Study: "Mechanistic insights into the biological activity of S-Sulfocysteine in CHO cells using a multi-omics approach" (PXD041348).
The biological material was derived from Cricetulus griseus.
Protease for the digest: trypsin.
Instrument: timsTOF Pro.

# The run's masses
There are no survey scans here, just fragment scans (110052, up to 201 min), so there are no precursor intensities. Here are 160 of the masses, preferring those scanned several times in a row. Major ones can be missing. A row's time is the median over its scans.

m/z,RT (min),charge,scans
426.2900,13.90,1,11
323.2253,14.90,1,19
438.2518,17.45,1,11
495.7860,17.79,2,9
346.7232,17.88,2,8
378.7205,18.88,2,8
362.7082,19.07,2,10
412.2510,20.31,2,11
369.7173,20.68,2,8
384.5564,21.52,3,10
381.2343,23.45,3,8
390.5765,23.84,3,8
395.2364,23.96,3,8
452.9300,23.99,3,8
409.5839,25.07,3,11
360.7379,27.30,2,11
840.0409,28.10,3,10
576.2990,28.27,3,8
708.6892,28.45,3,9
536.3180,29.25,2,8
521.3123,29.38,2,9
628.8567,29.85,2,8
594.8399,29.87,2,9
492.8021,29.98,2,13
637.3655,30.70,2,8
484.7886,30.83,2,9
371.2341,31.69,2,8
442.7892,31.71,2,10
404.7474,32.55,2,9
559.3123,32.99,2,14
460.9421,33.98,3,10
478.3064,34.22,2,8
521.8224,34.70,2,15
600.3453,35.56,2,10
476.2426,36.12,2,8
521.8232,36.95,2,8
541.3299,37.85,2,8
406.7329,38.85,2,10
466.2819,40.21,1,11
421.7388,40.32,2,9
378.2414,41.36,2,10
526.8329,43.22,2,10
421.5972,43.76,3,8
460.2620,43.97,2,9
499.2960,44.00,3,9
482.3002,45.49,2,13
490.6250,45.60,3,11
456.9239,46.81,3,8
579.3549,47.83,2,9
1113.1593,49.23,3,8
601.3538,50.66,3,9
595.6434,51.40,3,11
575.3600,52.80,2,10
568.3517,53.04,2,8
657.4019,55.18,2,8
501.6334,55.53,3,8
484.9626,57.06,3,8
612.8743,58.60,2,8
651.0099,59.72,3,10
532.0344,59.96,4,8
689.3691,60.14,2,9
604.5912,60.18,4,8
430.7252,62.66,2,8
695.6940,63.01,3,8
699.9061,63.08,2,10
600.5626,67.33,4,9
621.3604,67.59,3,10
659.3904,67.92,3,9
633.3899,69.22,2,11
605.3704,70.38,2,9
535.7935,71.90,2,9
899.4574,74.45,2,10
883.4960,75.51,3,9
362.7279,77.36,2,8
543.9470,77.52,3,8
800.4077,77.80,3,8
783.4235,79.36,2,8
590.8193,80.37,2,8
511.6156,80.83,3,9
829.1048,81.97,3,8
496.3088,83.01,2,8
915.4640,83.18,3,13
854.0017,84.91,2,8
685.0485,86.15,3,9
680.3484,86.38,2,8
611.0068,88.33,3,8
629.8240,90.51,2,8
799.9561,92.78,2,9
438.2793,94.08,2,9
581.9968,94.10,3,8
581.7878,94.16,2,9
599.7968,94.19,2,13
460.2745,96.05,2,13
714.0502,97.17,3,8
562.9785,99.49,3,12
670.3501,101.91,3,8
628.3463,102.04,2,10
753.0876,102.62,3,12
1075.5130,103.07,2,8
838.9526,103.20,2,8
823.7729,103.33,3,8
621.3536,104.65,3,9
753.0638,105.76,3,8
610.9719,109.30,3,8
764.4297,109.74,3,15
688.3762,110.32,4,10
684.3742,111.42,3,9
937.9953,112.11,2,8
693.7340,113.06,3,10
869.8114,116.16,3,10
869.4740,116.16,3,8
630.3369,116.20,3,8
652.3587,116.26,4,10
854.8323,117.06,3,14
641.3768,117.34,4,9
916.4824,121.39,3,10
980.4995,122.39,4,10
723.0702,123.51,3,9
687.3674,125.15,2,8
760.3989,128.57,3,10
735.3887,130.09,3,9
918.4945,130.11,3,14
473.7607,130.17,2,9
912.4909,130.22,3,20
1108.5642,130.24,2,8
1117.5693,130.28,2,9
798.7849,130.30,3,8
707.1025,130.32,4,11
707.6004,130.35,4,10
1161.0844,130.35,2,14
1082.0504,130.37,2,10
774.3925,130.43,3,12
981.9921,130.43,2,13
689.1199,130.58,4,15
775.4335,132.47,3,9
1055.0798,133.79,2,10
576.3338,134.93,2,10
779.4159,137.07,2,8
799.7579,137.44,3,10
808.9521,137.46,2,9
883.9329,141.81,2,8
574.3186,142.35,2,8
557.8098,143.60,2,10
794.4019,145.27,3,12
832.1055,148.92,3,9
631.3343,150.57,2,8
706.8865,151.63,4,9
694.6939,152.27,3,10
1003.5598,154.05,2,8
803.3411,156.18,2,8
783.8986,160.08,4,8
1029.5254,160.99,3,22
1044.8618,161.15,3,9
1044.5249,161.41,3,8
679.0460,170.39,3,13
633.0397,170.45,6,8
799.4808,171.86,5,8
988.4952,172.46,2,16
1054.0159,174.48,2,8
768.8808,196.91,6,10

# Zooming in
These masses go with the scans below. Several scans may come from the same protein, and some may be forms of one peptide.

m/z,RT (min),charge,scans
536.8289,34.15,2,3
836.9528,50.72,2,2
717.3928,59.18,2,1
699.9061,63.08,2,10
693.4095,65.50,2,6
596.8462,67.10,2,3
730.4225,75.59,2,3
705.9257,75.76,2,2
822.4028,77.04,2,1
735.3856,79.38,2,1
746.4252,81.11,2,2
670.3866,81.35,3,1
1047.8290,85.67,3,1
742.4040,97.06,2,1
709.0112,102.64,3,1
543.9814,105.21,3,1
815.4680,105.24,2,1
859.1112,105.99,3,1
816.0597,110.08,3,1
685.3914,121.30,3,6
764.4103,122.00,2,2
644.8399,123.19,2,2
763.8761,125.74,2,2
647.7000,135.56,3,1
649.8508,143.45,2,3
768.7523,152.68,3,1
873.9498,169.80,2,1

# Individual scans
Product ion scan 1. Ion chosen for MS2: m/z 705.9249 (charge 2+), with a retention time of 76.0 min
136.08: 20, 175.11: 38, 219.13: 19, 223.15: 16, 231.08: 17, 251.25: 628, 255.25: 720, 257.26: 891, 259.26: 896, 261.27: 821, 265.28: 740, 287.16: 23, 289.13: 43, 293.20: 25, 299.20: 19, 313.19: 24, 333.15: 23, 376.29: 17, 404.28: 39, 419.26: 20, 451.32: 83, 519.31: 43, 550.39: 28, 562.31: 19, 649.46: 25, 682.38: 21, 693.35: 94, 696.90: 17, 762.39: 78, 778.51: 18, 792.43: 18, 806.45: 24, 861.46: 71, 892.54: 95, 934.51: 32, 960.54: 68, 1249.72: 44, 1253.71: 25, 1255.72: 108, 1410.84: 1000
Interpreted peaks: 451.32 (y1 +K(tmtpro)); 550.39 (y2 +V); 649.46 (y3 +V); 778.51 (y4 +E); 892.54 (y6 +GG); 404.28 (b1 +(tmtpro)-V); 519.31 (b2 +D); 762.39 (b5 +GGE); 861.46 (b6 +V); 960.54 (b7 +V); 376.29 (a1); 1410.84 (prec)
Match: (tmtpro)-VDGGEVVK(tmtpro)
Estimated confidence: fairly confident, 90%

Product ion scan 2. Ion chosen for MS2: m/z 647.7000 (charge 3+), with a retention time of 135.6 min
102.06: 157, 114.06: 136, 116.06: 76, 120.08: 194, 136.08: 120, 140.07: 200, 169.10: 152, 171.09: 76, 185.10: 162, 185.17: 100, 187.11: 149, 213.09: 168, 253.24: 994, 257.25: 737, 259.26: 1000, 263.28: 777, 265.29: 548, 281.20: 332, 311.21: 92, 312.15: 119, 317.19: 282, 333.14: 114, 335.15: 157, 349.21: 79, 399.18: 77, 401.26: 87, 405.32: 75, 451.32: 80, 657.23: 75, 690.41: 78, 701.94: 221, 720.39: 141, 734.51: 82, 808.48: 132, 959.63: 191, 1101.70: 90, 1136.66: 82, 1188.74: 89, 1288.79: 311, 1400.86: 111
Interpreted peaks: 959.63 (y6); 1288.79 (y9 +TEV); 808.48 (y12^2 +DVL); 114.06 (b1 +(ac)-A); 102.06 (immonium E)
Match: (ac)-ADPDVLTEVPAALK(tmtpro)R
Estimated confidence: fairly confident, 90%

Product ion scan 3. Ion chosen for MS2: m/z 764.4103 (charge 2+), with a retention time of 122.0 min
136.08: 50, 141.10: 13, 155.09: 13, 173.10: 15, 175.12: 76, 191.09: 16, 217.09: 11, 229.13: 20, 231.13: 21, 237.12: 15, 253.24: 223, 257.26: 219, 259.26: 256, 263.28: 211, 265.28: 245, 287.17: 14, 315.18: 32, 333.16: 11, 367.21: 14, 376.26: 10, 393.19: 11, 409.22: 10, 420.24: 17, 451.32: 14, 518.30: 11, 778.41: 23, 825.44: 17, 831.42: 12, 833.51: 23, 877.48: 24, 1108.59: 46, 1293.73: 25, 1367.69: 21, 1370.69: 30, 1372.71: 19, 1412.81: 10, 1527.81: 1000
Interpreted peaks: 175.12 (y1 +R); 409.22 (y3 +YA); 1108.59 (y9); 420.24 (b1 +(tmtpro)-D); 778.41 (b4 +VQM); 877.48 (b5 +V); 229.13 (y2-NH3); 1527.81 (prec); 136.08 (immonium Y)
Match: (tmtpro)-DVQMVLEYAR
Estimated confidence: fairly confident, 90%

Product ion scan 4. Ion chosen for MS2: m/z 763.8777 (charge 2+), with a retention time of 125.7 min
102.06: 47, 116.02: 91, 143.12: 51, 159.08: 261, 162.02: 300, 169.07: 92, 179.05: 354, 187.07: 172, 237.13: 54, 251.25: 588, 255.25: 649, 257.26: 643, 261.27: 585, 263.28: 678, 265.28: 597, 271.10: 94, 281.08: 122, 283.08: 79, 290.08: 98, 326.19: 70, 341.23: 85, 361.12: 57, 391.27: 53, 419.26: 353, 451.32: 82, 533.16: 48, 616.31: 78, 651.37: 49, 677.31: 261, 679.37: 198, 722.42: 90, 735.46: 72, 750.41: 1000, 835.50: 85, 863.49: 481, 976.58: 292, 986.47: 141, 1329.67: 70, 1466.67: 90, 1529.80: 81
Interpreted peaks: 179.05 (y1 +C(cam)); 419.26 (b1 +(tmtpro)-N); 679.37 (b3 +PY); 750.41 (b4 +A); 863.49 (b5 +L); 976.58 (b6 +L); 290.08 (y2-H2O); 533.16 (y5-H2O); 391.27 (a1); 722.42 (a4); 835.50 (a5); 102.06 (immonium E)
Match: (tmtpro)-NPYALLGEGEC(cam)
Estimated confidence: confident, 99%

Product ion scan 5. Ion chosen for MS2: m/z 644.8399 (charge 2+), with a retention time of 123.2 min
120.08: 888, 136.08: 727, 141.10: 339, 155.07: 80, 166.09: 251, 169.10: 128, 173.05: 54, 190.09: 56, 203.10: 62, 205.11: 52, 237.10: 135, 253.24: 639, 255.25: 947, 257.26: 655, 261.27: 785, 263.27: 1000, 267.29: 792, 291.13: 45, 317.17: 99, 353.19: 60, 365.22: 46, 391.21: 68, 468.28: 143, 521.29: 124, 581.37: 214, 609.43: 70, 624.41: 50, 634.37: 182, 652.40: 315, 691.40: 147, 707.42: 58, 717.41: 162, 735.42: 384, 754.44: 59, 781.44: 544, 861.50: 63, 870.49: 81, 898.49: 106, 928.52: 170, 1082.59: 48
Interpreted peaks: 166.09 (y1 +F); 521.29 (b2 +(tmtpro)-TD); 634.37 (b3 +I); 735.42 (b4 +T); 898.49 (b5 +Y); 717.41 (b4-H2O); 870.49 (a5); 120.08 (immonium F); 136.08 (immonium Y)
Match: (tmtpro)-TDITYPAGF
Estimated confidence: leaning, 70%
Competing matches: none of these [doubtful, 30%]

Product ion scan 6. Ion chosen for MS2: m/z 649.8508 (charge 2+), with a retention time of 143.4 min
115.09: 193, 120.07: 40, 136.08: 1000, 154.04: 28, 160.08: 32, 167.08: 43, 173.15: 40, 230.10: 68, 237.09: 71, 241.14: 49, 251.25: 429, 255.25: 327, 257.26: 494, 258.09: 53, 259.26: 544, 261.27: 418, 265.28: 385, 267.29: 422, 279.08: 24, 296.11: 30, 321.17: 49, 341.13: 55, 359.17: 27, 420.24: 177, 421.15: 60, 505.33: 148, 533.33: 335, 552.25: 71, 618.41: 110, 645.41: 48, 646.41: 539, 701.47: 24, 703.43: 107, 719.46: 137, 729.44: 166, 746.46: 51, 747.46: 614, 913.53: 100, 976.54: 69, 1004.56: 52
Interpreted peaks: 552.25 (y4); 420.24 (b1 +(tmtpro)-D); 533.33 (b2 +L); 646.41 (b3 +L); 747.46 (b4 +T); 729.44 (b4-H2O); 505.33 (a2); 618.41 (a3); 719.46 (a4); 258.09 (int(PC(cam))); 421.15 (int(PC(cam)Y)); 136.08 (immonium Y)
Match: (tmtpro)-DLLTPC(cam)YI
Estimated confidence: confident, 98%

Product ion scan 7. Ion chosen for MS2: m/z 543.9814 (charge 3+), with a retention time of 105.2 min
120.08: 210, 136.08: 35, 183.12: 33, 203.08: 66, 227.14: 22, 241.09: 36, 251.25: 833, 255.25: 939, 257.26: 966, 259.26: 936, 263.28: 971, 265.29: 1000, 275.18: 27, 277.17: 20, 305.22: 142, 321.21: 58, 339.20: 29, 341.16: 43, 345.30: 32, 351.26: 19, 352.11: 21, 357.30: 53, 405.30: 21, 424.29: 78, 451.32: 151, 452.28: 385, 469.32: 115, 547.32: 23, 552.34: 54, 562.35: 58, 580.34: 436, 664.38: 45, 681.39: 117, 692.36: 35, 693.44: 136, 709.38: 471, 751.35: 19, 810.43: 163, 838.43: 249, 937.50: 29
Interpreted peaks: 451.32 (y1 +K(tmtpro)); 693.44 (y3 +LE); 452.28 (b1 +(tmtpro)-F); 580.34 (b2 +Q); 709.38 (b3 +E); 838.43 (b4 +E); 937.50 (b5 +V); 562.35 (y2-H2O); 692.36 (b3-NH3); 424.29 (a1); 552.34 (a2); 681.39 (a3); 810.43 (a4); 120.08 (immonium F)
Match: (tmtpro)-FQEEVLEK(tmtpro)
Estimated confidence: confident, 99%

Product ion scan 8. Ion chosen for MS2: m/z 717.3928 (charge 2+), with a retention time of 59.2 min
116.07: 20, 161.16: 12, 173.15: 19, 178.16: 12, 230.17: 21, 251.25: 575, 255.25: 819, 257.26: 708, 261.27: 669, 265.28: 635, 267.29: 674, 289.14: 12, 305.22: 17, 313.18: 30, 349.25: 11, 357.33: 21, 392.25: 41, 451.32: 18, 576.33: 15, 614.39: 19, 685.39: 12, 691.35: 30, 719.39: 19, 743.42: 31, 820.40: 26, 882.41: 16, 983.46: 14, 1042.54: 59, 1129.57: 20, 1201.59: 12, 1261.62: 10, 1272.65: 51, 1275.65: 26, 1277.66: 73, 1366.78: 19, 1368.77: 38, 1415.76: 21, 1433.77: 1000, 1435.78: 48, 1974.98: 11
Interpreted peaks: 451.32 (y1 +K(tmtpro)); 614.39 (y2 +Y); 743.42 (y3 +E); 1042.54 (y6 +PSD); 392.25 (b1 +(tmtpro)-S); 576.33 (b3 +PS); 691.35 (b4 +D); 820.40 (b5 +E); 983.46 (b6 +Y); 1433.77 (prec)
Match: (tmtpro)-SPSDEYK(tmtpro)
Estimated confidence: fairly confident, 90%

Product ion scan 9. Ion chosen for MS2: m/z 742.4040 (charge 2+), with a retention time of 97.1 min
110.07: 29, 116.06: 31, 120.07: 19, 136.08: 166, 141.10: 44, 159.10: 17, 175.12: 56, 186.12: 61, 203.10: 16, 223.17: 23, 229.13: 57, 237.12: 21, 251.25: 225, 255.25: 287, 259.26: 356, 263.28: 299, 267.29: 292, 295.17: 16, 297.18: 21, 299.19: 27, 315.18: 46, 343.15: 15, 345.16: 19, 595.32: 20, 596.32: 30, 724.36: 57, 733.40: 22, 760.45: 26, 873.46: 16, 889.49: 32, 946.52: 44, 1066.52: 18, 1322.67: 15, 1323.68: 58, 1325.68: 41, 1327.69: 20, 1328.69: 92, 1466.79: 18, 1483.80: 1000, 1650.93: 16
Interpreted peaks: 175.12 (y1 +R); 595.32 (y5); 724.36 (y6 +E); 1066.52 (y9 +NVE); 760.45 (b4); 889.49 (b5 +E); 946.52 (b6 +G); 733.40 (prec-H2O^2); 1483.80 (prec); 136.08 (immonium Y)
Match: (tmtpro)-LNVEEGLYSR
Estimated confidence: fairly confident, 90%

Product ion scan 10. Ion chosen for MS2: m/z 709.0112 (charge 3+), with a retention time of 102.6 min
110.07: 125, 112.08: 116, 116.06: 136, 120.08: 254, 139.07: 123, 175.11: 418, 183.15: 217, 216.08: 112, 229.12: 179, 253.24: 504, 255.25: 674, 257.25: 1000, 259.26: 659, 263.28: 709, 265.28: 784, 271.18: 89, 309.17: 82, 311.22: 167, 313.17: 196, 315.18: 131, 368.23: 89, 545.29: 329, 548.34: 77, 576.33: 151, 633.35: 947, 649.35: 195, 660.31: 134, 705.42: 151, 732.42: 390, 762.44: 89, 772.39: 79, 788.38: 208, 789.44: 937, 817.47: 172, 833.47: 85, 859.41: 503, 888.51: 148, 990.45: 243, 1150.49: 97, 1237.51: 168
Interpreted peaks: 545.29 (y4); 660.31 (y5 +D); 788.38 (y6 +Q); 859.41 (y7 +A); 990.45 (y8 +M); 1150.49 (y9 +C(cam)); 1237.51 (y10 +S); 576.33 (b3 +(tmtpro)-DGV); 633.35 (b4 +G); 732.42 (b5 +V); 789.44 (b6 +G); 888.51 (b7 +V); 271.18 (y2-NH3); 368.23 (y3-NH3); 548.34 (a3)
Match: (tmtpro)-DGVGVGVSC(cam)MAQDC(cam)PLR
Estimated confidence: confident, 99%

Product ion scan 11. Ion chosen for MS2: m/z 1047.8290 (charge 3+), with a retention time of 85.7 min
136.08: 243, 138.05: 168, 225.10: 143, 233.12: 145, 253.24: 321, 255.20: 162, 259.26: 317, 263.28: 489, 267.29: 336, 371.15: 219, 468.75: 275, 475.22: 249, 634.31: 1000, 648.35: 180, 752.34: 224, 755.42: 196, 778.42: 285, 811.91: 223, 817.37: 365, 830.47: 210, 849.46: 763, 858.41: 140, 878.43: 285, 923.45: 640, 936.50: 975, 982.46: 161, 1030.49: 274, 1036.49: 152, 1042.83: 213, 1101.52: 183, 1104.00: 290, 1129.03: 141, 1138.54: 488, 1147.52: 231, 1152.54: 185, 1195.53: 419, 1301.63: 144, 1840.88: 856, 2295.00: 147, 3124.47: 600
Interpreted peaks: 634.31 (y6); 923.45 (y9 +TST); 1138.54 (y12 +GGT); 778.42 (b5); 849.46 (b6 +A); 936.50 (b7 +S); 1840.88 (b15); 475.22 (int(PYVD))
Match: (tmtpro)-SADVTASPYVDTQNSYGGTTSTPSSTSR
Estimated confidence: fairly confident, 90%

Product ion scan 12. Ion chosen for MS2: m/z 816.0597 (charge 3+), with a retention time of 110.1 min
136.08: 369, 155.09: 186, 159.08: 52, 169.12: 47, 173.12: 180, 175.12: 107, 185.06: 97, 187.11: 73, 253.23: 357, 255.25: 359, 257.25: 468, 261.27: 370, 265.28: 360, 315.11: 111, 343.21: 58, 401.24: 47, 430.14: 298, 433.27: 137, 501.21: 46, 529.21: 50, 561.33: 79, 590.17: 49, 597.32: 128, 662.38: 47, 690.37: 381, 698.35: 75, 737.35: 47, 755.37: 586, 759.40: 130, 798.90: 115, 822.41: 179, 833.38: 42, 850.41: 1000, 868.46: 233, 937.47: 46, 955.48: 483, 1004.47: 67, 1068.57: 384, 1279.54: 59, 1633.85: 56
Interpreted peaks: 175.12 (y1 +R); 698.35 (y6); 755.37 (y7 +G); 868.46 (y8 +L); 955.48 (y9 +S); 1068.57 (y10 +L); 798.90 (y15^2); 433.27 (b1 +(tmtpro)-Q); 561.33 (b2 +Q); 690.37 (b3 +E); 850.41 (b4 +C(cam)); 1004.47 (b6 +PG); 1279.54 (b8 +C(cam)D); 737.35 (y7-H2O); 937.47 (y9-H2O); 833.38 (b4-NH3); 662.38 (a3); 822.41 (a4); 430.14 (int(PGC(cam)D)); 529.21 (int(PGC(cam)DV)); 136.08 (immonium Y)
Match: (tmtpro)-QQEC(cam)PGC(cam)DVLSLGTYTASR
Estimated confidence: confident, 99%

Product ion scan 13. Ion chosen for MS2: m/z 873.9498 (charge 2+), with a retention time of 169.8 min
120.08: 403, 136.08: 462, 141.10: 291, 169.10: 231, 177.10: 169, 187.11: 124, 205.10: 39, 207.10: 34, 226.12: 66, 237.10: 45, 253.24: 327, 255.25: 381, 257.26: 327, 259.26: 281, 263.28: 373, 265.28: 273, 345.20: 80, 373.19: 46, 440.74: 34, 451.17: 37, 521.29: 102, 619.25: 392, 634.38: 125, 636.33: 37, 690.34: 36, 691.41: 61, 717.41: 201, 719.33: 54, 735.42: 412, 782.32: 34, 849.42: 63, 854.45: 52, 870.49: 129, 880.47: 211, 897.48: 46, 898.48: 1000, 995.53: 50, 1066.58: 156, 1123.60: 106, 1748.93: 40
Interpreted peaks: 849.42 (y8); 521.29 (b2 +(tmtpro)-TD); 634.38 (b3 +I); 735.42 (b4 +T); 898.48 (b5 +Y); 1066.58 (b7 +PA); 1123.60 (b8 +G); 717.41 (b4-H2O); 880.47 (b5-H2O); 870.49 (a5); 141.10 (int(PA-CO)); 169.10 (int(PA)); 205.10 (int(GF)); 226.12 (int(PAG)); 373.19 (int(PAGF)); 451.17 (int(GFMD)); 619.25 (int(PAGFMD)); 120.08 (immonium F); 136.08 (immonium Y)
Match: (tmtpro)-TDITYPAGFMDVI
Estimated confidence: confident, 99%

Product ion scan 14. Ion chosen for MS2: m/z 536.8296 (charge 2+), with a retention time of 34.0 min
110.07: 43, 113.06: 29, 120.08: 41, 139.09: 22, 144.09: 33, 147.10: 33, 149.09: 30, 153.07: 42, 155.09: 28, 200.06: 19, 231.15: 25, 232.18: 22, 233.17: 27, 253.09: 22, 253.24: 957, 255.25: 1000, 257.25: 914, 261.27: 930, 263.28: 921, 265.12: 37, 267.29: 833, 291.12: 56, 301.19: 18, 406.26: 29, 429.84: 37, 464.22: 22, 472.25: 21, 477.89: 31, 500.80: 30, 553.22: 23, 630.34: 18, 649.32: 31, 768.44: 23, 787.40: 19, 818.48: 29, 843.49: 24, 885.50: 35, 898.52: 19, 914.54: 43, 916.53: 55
Interpreted peaks: none made
Match: no confident match

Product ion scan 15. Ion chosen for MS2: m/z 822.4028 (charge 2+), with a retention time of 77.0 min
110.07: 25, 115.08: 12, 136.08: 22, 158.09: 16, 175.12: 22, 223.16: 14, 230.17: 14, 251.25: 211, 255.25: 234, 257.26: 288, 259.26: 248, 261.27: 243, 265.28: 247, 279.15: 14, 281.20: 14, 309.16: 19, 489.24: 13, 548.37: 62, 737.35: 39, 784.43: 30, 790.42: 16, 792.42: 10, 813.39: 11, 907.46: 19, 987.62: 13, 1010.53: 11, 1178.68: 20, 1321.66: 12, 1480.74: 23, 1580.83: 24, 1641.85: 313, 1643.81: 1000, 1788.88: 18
Interpreted peaks: 175.12 (y1 +R); 737.35 (y6); 792.42 (b4); 907.46 (b5 +D); 158.09 (y1-NH3); 813.39 (prec-H2O^2); 1643.81 (prec); 136.08 (immonium Y)
Match: (tmtpro)-C(cam)DIVDYSQSPR
Estimated confidence: fairly confident, 90%
Another precursor seems to contribute: (tmtpro)-VNHEPEPASGASPGATIPK(tmtpro) (3+), giving 548.37 (y2); 784.43 (b4); 987.62 (y7); 1010.53 (b6); 1480.74 (b12)

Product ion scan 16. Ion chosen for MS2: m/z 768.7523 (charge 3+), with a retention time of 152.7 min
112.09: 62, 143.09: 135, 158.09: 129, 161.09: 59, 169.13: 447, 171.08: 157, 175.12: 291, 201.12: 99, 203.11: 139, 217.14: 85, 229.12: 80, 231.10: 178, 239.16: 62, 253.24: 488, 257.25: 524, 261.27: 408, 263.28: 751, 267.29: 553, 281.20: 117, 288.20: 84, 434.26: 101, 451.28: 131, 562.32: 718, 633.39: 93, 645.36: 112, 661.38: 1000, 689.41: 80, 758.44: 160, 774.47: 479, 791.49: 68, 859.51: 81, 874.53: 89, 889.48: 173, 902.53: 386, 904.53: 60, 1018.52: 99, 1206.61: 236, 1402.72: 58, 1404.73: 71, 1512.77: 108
Interpreted peaks: 175.12 (y1 +R); 288.20 (y2 +I); 645.36 (y5 +ELD); 758.44 (y6 +L); 889.48 (y7 +M); 1018.52 (y8 +E); 1206.61 (y10 +ST); 1402.72 (y12 +PV); 434.26 (b1 +(tmtpro)-E); 562.32 (b2 +Q); 661.38 (b3 +V); 774.47 (b4 +L); 902.53 (b5 +Q); 158.09 (y1-NH3); 1512.77 (y13-H2O); 633.39 (a3); 874.53 (a5); 201.12 (int(LD-CO)); 229.12 (int(LD)); 231.10 (int(TE)); 112.09 (immonium R-NH3)
Match: (tmtpro)-EQVLQPVSTEMLELDIR
Estimated confidence: confident, 99%

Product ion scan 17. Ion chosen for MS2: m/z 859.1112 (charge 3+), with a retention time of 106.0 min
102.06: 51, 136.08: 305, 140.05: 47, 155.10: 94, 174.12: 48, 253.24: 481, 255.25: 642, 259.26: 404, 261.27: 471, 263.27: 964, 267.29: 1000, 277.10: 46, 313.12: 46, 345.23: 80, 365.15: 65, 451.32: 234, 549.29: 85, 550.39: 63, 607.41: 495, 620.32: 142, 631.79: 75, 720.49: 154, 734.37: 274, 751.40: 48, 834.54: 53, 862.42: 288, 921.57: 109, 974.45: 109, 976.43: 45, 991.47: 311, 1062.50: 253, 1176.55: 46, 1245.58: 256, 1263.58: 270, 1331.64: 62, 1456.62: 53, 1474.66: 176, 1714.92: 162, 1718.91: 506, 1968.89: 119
Interpreted peaks: 451.32 (y1 +K(tmtpro)); 550.39 (y2 +V); 607.41 (y3 +G); 720.49 (y4 +L); 834.54 (y5 +N); 921.57 (y6 +S); 549.29 (b2 +(tmtpro)-ED); 620.32 (b3 +A); 734.37 (b4 +N); 862.42 (b5 +Q); 991.47 (b6 +E); 1062.50 (b7 +A); 1176.55 (b8 +N); 1263.58 (b9 +S); 1968.89 (b15); 1245.58 (b9-H2O); 1474.66 (b11-NH3); 136.08 (immonium Y)
Match: (tmtpro)-EDANQEANSLDYSNLGVK(tmtpro)
Estimated confidence: confident, 99%

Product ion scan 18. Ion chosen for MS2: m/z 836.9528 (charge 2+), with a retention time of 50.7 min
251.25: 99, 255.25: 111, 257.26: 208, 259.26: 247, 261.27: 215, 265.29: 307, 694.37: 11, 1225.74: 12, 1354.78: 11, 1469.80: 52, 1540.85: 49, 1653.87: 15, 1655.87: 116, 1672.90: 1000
Interpreted peaks: 694.37 (b5); 1225.74 (b7 +VK(tmtpro)); 1354.78 (b8 +E); 1469.80 (b9 +D); 1540.85 (b10 +A); 1672.90 (prec)
Match: (tmtpro)-GGSTSVK(tmtpro)EDAN
Estimated confidence: fairly confident, 90%

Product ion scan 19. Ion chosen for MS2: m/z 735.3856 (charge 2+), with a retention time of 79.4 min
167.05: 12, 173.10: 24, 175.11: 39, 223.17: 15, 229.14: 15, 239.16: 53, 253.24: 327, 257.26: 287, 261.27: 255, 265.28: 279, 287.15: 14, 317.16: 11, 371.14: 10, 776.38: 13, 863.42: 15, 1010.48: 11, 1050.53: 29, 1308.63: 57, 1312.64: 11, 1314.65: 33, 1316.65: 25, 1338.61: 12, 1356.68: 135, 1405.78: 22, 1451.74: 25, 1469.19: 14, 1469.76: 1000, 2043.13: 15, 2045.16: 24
Interpreted peaks: 1050.53 (y10); 776.38 (b5); 863.42 (b6 +S); 1010.48 (b7 +F); 1469.76 (prec)
Match: (tmtpro)-DANGNSFATRL
Estimated confidence: fairly confident, 85%
Competing matches: none of these [doubtful, 15%]

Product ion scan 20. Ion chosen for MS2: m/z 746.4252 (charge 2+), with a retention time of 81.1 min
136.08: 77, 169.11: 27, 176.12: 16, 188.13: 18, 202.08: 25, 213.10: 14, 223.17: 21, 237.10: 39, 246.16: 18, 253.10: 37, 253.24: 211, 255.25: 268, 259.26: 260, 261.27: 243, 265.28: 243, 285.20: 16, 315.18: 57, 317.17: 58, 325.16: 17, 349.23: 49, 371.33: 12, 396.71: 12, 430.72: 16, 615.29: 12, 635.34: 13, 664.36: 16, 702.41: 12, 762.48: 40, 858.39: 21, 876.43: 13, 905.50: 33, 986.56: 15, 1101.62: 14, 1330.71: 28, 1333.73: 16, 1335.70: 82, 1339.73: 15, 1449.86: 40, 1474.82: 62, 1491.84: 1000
Interpreted peaks: 986.56 (y9); 664.36 (b4); 905.50 (b6 +QL); 1491.84 (prec)
Match: (tmtpro)-SNSAQLLVEAR
Estimated confidence: fairly confident, 90%

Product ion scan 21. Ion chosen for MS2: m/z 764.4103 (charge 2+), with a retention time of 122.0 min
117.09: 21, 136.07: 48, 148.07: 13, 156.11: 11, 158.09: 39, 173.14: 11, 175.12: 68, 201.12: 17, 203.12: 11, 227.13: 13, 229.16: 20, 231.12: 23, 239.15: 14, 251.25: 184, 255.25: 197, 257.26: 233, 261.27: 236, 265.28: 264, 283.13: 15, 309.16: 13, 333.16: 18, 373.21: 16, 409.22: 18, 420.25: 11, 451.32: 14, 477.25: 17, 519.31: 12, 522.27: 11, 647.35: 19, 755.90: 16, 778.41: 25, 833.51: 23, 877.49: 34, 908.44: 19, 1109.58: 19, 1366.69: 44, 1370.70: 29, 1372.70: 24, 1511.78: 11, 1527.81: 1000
Same precursor as scan 3 and at about the same time. The peaks in common include scan 3's b1, b4, b5, y1 and y3.
Interpreted peaks: 175.12 (y1 +R); 409.22 (y3 +YA); 420.25 (b1 +(tmtpro)-D); 519.31 (b2 +V); 778.41 (b4 +QM); 877.49 (b5 +V); 158.09 (y1-NH3); 755.90 (prec-NH3^2); 136.07 (immonium Y)
Match: (tmtpro)-DVQMVLEYAR
Estimated confidence: fairly confident, 90%

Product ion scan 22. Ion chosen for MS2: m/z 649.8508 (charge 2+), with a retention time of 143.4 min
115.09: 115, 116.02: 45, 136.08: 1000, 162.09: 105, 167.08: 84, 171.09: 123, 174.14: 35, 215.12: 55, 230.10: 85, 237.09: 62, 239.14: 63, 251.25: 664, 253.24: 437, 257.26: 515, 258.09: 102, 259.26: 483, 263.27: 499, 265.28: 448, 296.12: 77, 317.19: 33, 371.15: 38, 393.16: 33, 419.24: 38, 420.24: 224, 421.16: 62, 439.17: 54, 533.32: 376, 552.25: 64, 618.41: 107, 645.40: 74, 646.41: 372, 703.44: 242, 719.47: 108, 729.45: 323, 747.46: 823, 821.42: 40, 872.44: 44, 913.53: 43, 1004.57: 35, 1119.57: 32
Same precursor as scan 6 and at about the same time. The peaks in common include that scan's b1, b2, b3, b4 and y4.
Interpreted peaks: 552.25 (y4); 420.24 (b1 +(tmtpro)-D); 533.32 (b2 +L); 646.41 (b3 +L); 747.46 (b4 +T); 729.45 (b4-H2O); 618.41 (a3); 230.10 (int(PC(cam)-CO)); 258.09 (int(PC(cam))); 421.16 (int(PC(cam)Y)); 136.08 (immonium Y)
Match: (tmtpro)-DLLTPC(cam)YI
Estimated confidence: fairly confident, 95%

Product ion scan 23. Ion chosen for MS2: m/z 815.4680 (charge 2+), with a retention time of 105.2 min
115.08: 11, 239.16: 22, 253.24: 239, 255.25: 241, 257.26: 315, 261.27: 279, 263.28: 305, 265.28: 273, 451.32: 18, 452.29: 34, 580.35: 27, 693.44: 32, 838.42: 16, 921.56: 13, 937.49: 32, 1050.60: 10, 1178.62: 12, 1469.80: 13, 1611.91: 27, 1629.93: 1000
The same neutral mass as scan 7, in a different charge state and at about the same time. The peaks in common include scan 7's b2, b4, b5, y1 and y3.
Interpreted peaks: 451.32 (y1 +K(tmtpro)); 693.44 (y3 +LE); 921.56 (y5 +EV); 580.35 (b2 +(tmtpro)-FQ); 838.42 (b4 +EE); 937.49 (b5 +V); 1050.60 (b6 +L); 1629.93 (prec)
Match: (tmtpro)-FQEEVLEK(tmtpro)
Estimated confidence: fairly confident, 90%

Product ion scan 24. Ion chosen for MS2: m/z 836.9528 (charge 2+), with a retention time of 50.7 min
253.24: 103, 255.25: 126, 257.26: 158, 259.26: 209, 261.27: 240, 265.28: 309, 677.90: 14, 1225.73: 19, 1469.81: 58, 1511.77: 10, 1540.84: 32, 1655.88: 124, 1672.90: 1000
The same precursor as scan 18 and at about the same time. Shared peaks include that scan's b7, b9 and b10.
Interpreted peaks: 1225.73 (b7); 677.90 (b8^2 +E); 1469.81 (b9 +D); 1540.84 (b10 +A); 1672.90 (prec)
Match: (tmtpro)-GGSTSVK(tmtpro)EDAN
Estimated confidence: fairly confident, 90%

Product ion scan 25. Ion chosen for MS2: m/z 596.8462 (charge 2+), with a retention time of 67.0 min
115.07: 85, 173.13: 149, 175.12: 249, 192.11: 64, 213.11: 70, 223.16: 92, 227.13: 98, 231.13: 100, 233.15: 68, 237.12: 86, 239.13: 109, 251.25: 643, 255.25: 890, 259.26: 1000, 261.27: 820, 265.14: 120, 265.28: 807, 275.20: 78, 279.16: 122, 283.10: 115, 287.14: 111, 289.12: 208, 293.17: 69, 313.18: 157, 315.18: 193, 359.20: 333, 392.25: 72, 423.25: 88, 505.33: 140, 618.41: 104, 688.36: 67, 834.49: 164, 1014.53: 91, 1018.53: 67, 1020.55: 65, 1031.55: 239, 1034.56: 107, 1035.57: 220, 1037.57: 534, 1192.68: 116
Interpreted peaks: 175.12 (y1 +R); 359.20 (y3 +SP); 688.36 (y6 +ITD); 392.25 (b1 +(tmtpro)-S); 505.33 (b2 +I); 618.41 (b3 +I); 834.49 (b5 +TD); 1192.68 (prec)
Match: (tmtpro)-SIITDSPR
Estimated confidence: fairly confident, 90%

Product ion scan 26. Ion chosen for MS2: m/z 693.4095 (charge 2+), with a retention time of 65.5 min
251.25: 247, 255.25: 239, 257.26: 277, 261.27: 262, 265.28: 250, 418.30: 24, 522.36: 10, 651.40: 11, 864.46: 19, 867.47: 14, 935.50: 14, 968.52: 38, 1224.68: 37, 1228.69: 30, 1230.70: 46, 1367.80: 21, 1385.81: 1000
Interpreted peaks: 522.36 (y2 +AK(tmtpro)); 651.40 (y3 +E); 867.47 (y5 +SE); 968.52 (y6 +T); 418.30 (b1 +(tmtpro)-I); 864.46 (b5); 935.50 (b6 +A); 1385.81 (prec)
Match: (tmtpro)-ITSEEAK(tmtpro)
Estimated confidence: fairly confident, 90%

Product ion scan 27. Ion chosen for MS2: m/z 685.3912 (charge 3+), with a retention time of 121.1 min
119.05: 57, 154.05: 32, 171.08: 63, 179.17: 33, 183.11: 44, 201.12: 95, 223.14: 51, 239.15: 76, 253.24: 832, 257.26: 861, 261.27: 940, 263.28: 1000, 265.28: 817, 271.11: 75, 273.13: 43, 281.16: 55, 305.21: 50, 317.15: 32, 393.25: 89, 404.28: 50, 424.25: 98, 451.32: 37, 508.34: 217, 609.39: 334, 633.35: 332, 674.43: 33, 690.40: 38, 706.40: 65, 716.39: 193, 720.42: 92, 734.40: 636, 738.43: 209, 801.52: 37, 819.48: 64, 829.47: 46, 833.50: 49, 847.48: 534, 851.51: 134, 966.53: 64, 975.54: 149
Interpreted peaks: 451.32 (y1 +K(tmtpro)); 508.34 (y2 +G); 609.39 (y3 +T); 738.43 (y4 +E); 851.51 (y5 +L); 404.28 (b1 +(tmtpro)-V); 633.35 (b3 +ND); 734.40 (b4 +T); 847.48 (b5 +I); 975.54 (b6 +Q); 720.42 (y4-H2O); 833.50 (y5-H2O); 716.39 (b4-H2O); 829.47 (b5-H2O); 706.40 (a4); 819.48 (a5); 305.21 (cleaved tag)
Match: (tmtpro)-VNDTIQIDLETGK(tmtpro)
Estimated confidence: confident, 99%

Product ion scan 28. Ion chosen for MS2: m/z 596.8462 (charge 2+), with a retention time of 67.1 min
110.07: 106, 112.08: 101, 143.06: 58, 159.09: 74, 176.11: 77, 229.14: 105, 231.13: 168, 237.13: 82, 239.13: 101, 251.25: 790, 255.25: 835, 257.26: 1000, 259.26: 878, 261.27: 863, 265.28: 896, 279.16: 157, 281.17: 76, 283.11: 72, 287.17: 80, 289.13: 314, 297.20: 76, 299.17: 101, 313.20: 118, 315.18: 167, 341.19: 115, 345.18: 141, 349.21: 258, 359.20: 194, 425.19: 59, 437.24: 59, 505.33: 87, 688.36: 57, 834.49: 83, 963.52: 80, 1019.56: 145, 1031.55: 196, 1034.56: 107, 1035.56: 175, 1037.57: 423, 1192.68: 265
The same precursor as scan 25 and at about the same time. Shared peaks include that scan's b2, b5, y3 and y6.
Interpreted peaks: 359.20 (y3 +SPR); 688.36 (y6 +ITD); 505.33 (b2 +(tmtpro)-SI); 834.49 (b5 +ITD); 341.19 (y3-H2O); 1192.68 (prec)
Match: (tmtpro)-SIITDSPR
Estimated confidence: fairly confident, 90%

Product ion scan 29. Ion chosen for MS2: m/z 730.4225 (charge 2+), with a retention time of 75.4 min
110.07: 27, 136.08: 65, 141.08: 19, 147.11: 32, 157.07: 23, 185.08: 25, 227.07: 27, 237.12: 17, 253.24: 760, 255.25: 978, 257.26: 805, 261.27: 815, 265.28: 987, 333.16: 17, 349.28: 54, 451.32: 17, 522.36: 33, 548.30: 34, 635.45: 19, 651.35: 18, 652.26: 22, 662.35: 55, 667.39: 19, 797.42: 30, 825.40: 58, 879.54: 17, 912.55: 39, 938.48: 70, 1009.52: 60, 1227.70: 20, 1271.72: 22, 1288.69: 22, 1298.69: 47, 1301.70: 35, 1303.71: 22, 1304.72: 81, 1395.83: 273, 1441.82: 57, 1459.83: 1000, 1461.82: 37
Interpreted peaks: 451.32 (y1 +K(tmtpro)); 522.36 (y2 +A); 635.45 (y3 +L); 912.55 (y5 +NY); 548.30 (b2 +(tmtpro)-NE); 662.35 (b3 +N); 825.40 (b4 +Y); 938.48 (b5 +L); 1009.52 (b6 +A); 1459.83 (prec); 136.08 (immonium Y)
Match: (tmtpro)-NENYLAK(tmtpro)
Estimated confidence: leaning, 65%
Competing matches: none of these [doubtful, 35%]

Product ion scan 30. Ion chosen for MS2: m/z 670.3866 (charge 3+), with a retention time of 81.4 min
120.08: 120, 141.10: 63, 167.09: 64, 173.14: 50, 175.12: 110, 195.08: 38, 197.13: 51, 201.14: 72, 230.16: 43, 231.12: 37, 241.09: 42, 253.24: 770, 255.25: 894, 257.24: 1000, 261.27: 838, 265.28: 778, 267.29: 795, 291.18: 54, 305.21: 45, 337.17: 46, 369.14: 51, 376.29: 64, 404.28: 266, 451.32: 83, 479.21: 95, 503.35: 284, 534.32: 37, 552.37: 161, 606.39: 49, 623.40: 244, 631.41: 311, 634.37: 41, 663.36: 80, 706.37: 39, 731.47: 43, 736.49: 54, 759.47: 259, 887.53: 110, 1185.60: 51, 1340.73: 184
Interpreted peaks: 451.32 (y1 +K(tmtpro)); 552.37 (y2 +T); 623.40 (y3 +A); 736.49 (y4 +I); 404.28 (b1 +(tmtpro)-V); 503.35 (b2 +V); 631.41 (b3 +Q); 759.47 (b4 +Q); 887.53 (b5 +Q); 376.29 (a1); 731.47 (a4); 305.21 (cleaved tag)
Match: (tmtpro)-VVQQQQEEIATK(tmtpro)
Estimated confidence: confident, 99%

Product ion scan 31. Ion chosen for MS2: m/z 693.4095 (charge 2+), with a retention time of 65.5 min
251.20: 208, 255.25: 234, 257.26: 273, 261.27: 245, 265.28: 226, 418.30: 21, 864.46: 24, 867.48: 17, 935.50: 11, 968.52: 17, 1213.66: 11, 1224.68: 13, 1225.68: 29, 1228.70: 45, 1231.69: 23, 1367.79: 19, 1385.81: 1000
The same precursor as scan 26 and at about the same time. Recurring here: that scan's b1, b5, b6, y5 and y6.
Interpreted peaks: 867.48 (y5); 968.52 (y6 +T); 418.30 (b1 +(tmtpro)-I); 864.46 (b5); 935.50 (b6 +A); 1385.81 (prec)
Match: (tmtpro)-ITSEEAK(tmtpro)
Estimated confidence: fairly confident, 90%

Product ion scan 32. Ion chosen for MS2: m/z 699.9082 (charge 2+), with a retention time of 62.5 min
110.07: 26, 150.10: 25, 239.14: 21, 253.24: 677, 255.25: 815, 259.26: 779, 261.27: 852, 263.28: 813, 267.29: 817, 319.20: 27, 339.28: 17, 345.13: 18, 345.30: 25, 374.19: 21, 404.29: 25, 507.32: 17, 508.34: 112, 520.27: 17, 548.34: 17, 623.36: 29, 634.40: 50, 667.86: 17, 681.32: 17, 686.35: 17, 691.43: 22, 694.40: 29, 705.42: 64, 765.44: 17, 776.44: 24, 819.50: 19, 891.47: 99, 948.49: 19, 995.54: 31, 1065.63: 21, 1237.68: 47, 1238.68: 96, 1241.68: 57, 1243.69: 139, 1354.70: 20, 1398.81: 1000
Interpreted peaks: 508.34 (y2 +GK(tmtpro)); 623.36 (y3 +D); 694.40 (y4 +A); 765.44 (y5 +A); 995.54 (y7 +ET); 404.29 (b1 +(tmtpro)-V); 705.42 (b4 +ETA); 776.44 (b5 +A); 891.47 (b6 +D); 948.49 (b7 +G); 1398.81 (prec)
Match: (tmtpro)-VETAADGK(tmtpro)
Estimated confidence: fairly confident, 90%

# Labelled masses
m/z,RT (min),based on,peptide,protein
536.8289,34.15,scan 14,unknown,-
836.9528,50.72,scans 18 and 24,(tmtpro)-GGSTSVK(tmtpro)EDAN,Small ribosomal subunit protein eS4 (G3I0H2)
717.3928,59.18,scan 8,(tmtpro)-SPSDEYK(tmtpro),Mrto4
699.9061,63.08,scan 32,(tmtpro)-VETAADGK(tmtpro),General transcription factor IIE subunit 1 (A0A061I3D1)
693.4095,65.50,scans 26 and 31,(tmtpro)-ITSEEAK(tmtpro),Small ribosomal subunit protein eS4 (G3I0H2)
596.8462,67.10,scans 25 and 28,(tmtpro)-SIITDSPR,Beta-hexosaminidase (A0A8C2MQK0)
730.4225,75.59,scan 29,(tmtpro)-NENYLAK(tmtpro) (uncertain),"Beta-hexosaminidase (A0A8C2MQK0), if the peptide is right"
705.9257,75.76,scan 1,(tmtpro)-VDGGEVVK(tmtpro),Dedicator of cytokinesis protein 1 isoform X2 (A0A9J7JM03)
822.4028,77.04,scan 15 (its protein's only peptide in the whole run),(tmtpro)-C(cam)DIVDYSQSPR,Elovl7 (rests on one peptide)
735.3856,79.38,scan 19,(tmtpro)-DANGNSFATRL,Small ribosomal subunit protein eS4 (G3I0H2)
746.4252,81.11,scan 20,(tmtpro)-SNSAQLLVEAR,Arih2
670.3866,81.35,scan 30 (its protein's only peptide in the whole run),(tmtpro)-VVQQQQEEIATK(tmtpro),Integrator complex subunit 4 (A0A8C2MEJ2) (rests on one peptide)
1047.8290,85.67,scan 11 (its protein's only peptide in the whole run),(tmtpro)-SADVTASPYVDTQNSYGGTTSTPSSTSR,Tsc1 (rests on one peptide)
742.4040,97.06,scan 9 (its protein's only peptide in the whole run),(tmtpro)-LNVEEGLYSR,Glt8d1 (rests on one peptide)
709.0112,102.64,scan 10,(tmtpro)-DGVGVGVSC(cam)MAQDC(cam)PLR,Arih2
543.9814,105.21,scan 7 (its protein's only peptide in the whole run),(tmtpro)-FQEEVLEK(tmtpro),Testican-2 (G3I1Z1) (rests on one peptide)
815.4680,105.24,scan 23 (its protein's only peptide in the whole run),(tmtpro)-FQEEVLEK(tmtpro),Testican-2 (G3I1Z1) (rests on one peptide)
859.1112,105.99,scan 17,(tmtpro)-EDANQEANSLDYSNLGVK(tmtpro),Small ribosomal subunit protein eS4 (G3I0H2)
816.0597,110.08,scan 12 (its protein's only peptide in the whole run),(tmtpro)-QQEC(cam)PGC(cam)DVLSLGTYTASR,Mgat2 (rests on one peptide)
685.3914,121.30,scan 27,(tmtpro)-VNDTIQIDLETGK(tmtpro),Small ribosomal subunit protein eS4 (G3I0H2)
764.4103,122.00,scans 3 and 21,(tmtpro)-DVQMVLEYAR,Beta-hexosaminidase (A0A8C2MQK0)
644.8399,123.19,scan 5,(tmtpro)-TDITYPAGF (uncertain),"Small ribosomal subunit protein eS4 (G3I0H2), if the peptide is right"
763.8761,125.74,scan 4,(tmtpro)-NPYALLGEGEC(cam),Gnl1
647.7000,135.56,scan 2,(ac)-ADPDVLTEVPAALK(tmtpro)R,General transcription factor IIE subunit 1 (A0A061I3D1)
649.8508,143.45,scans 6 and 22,(tmtpro)-DLLTPC(cam)YI,Beta-hexosaminidase (A0A8C2MQK0)
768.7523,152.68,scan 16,(tmtpro)-EQVLQPVSTEMLELDIR,Gnl1
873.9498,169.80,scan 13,(tmtpro)-TDITYPAGFMDVI,Small ribosomal subunit protein eS4 (G3I0H2)

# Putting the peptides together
- Scans 2 and 32: 2 peptides of General transcription factor IIE subunit 1 (H671_4g12841, A0A061I3D1). These scans cover residues 2-16 and 78-85 of its 1421 residues.
- Scans 3, 6, 21, 22, 25 and 28: 3 peptides of Beta-hexosaminidase (A0A8C2MQK0). These scans cover residues 173-180, 251-260 and 285-292 of its 534 residues. Scan 29 may belong here too.
- Scans 4 and 16: 2 peptides of Guanine nucleotide-binding protein-like 1 (Gnl1, A0A8C2LI75). These scans cover residues 102-118 and 598-608 of its 608 residues.
- Scans 10 and 20: 2 peptides of E3 ubiquitin-protein ligase ARIH2 (Arih2, A0A9J7FZA1). These scans cover residues 180-190 and 244-260 of its 562 residues.
- Scans 13, 17, 18, 19, 24, 26, 27 and 31: 6 peptides of Small ribosomal subunit protein eS4 (I79_016857, G3I0H2). These scans cover residues 71-95, 150-162, 186-192, 228-240 and 284-294 of its 335 residues. Scan 5 may belong here too.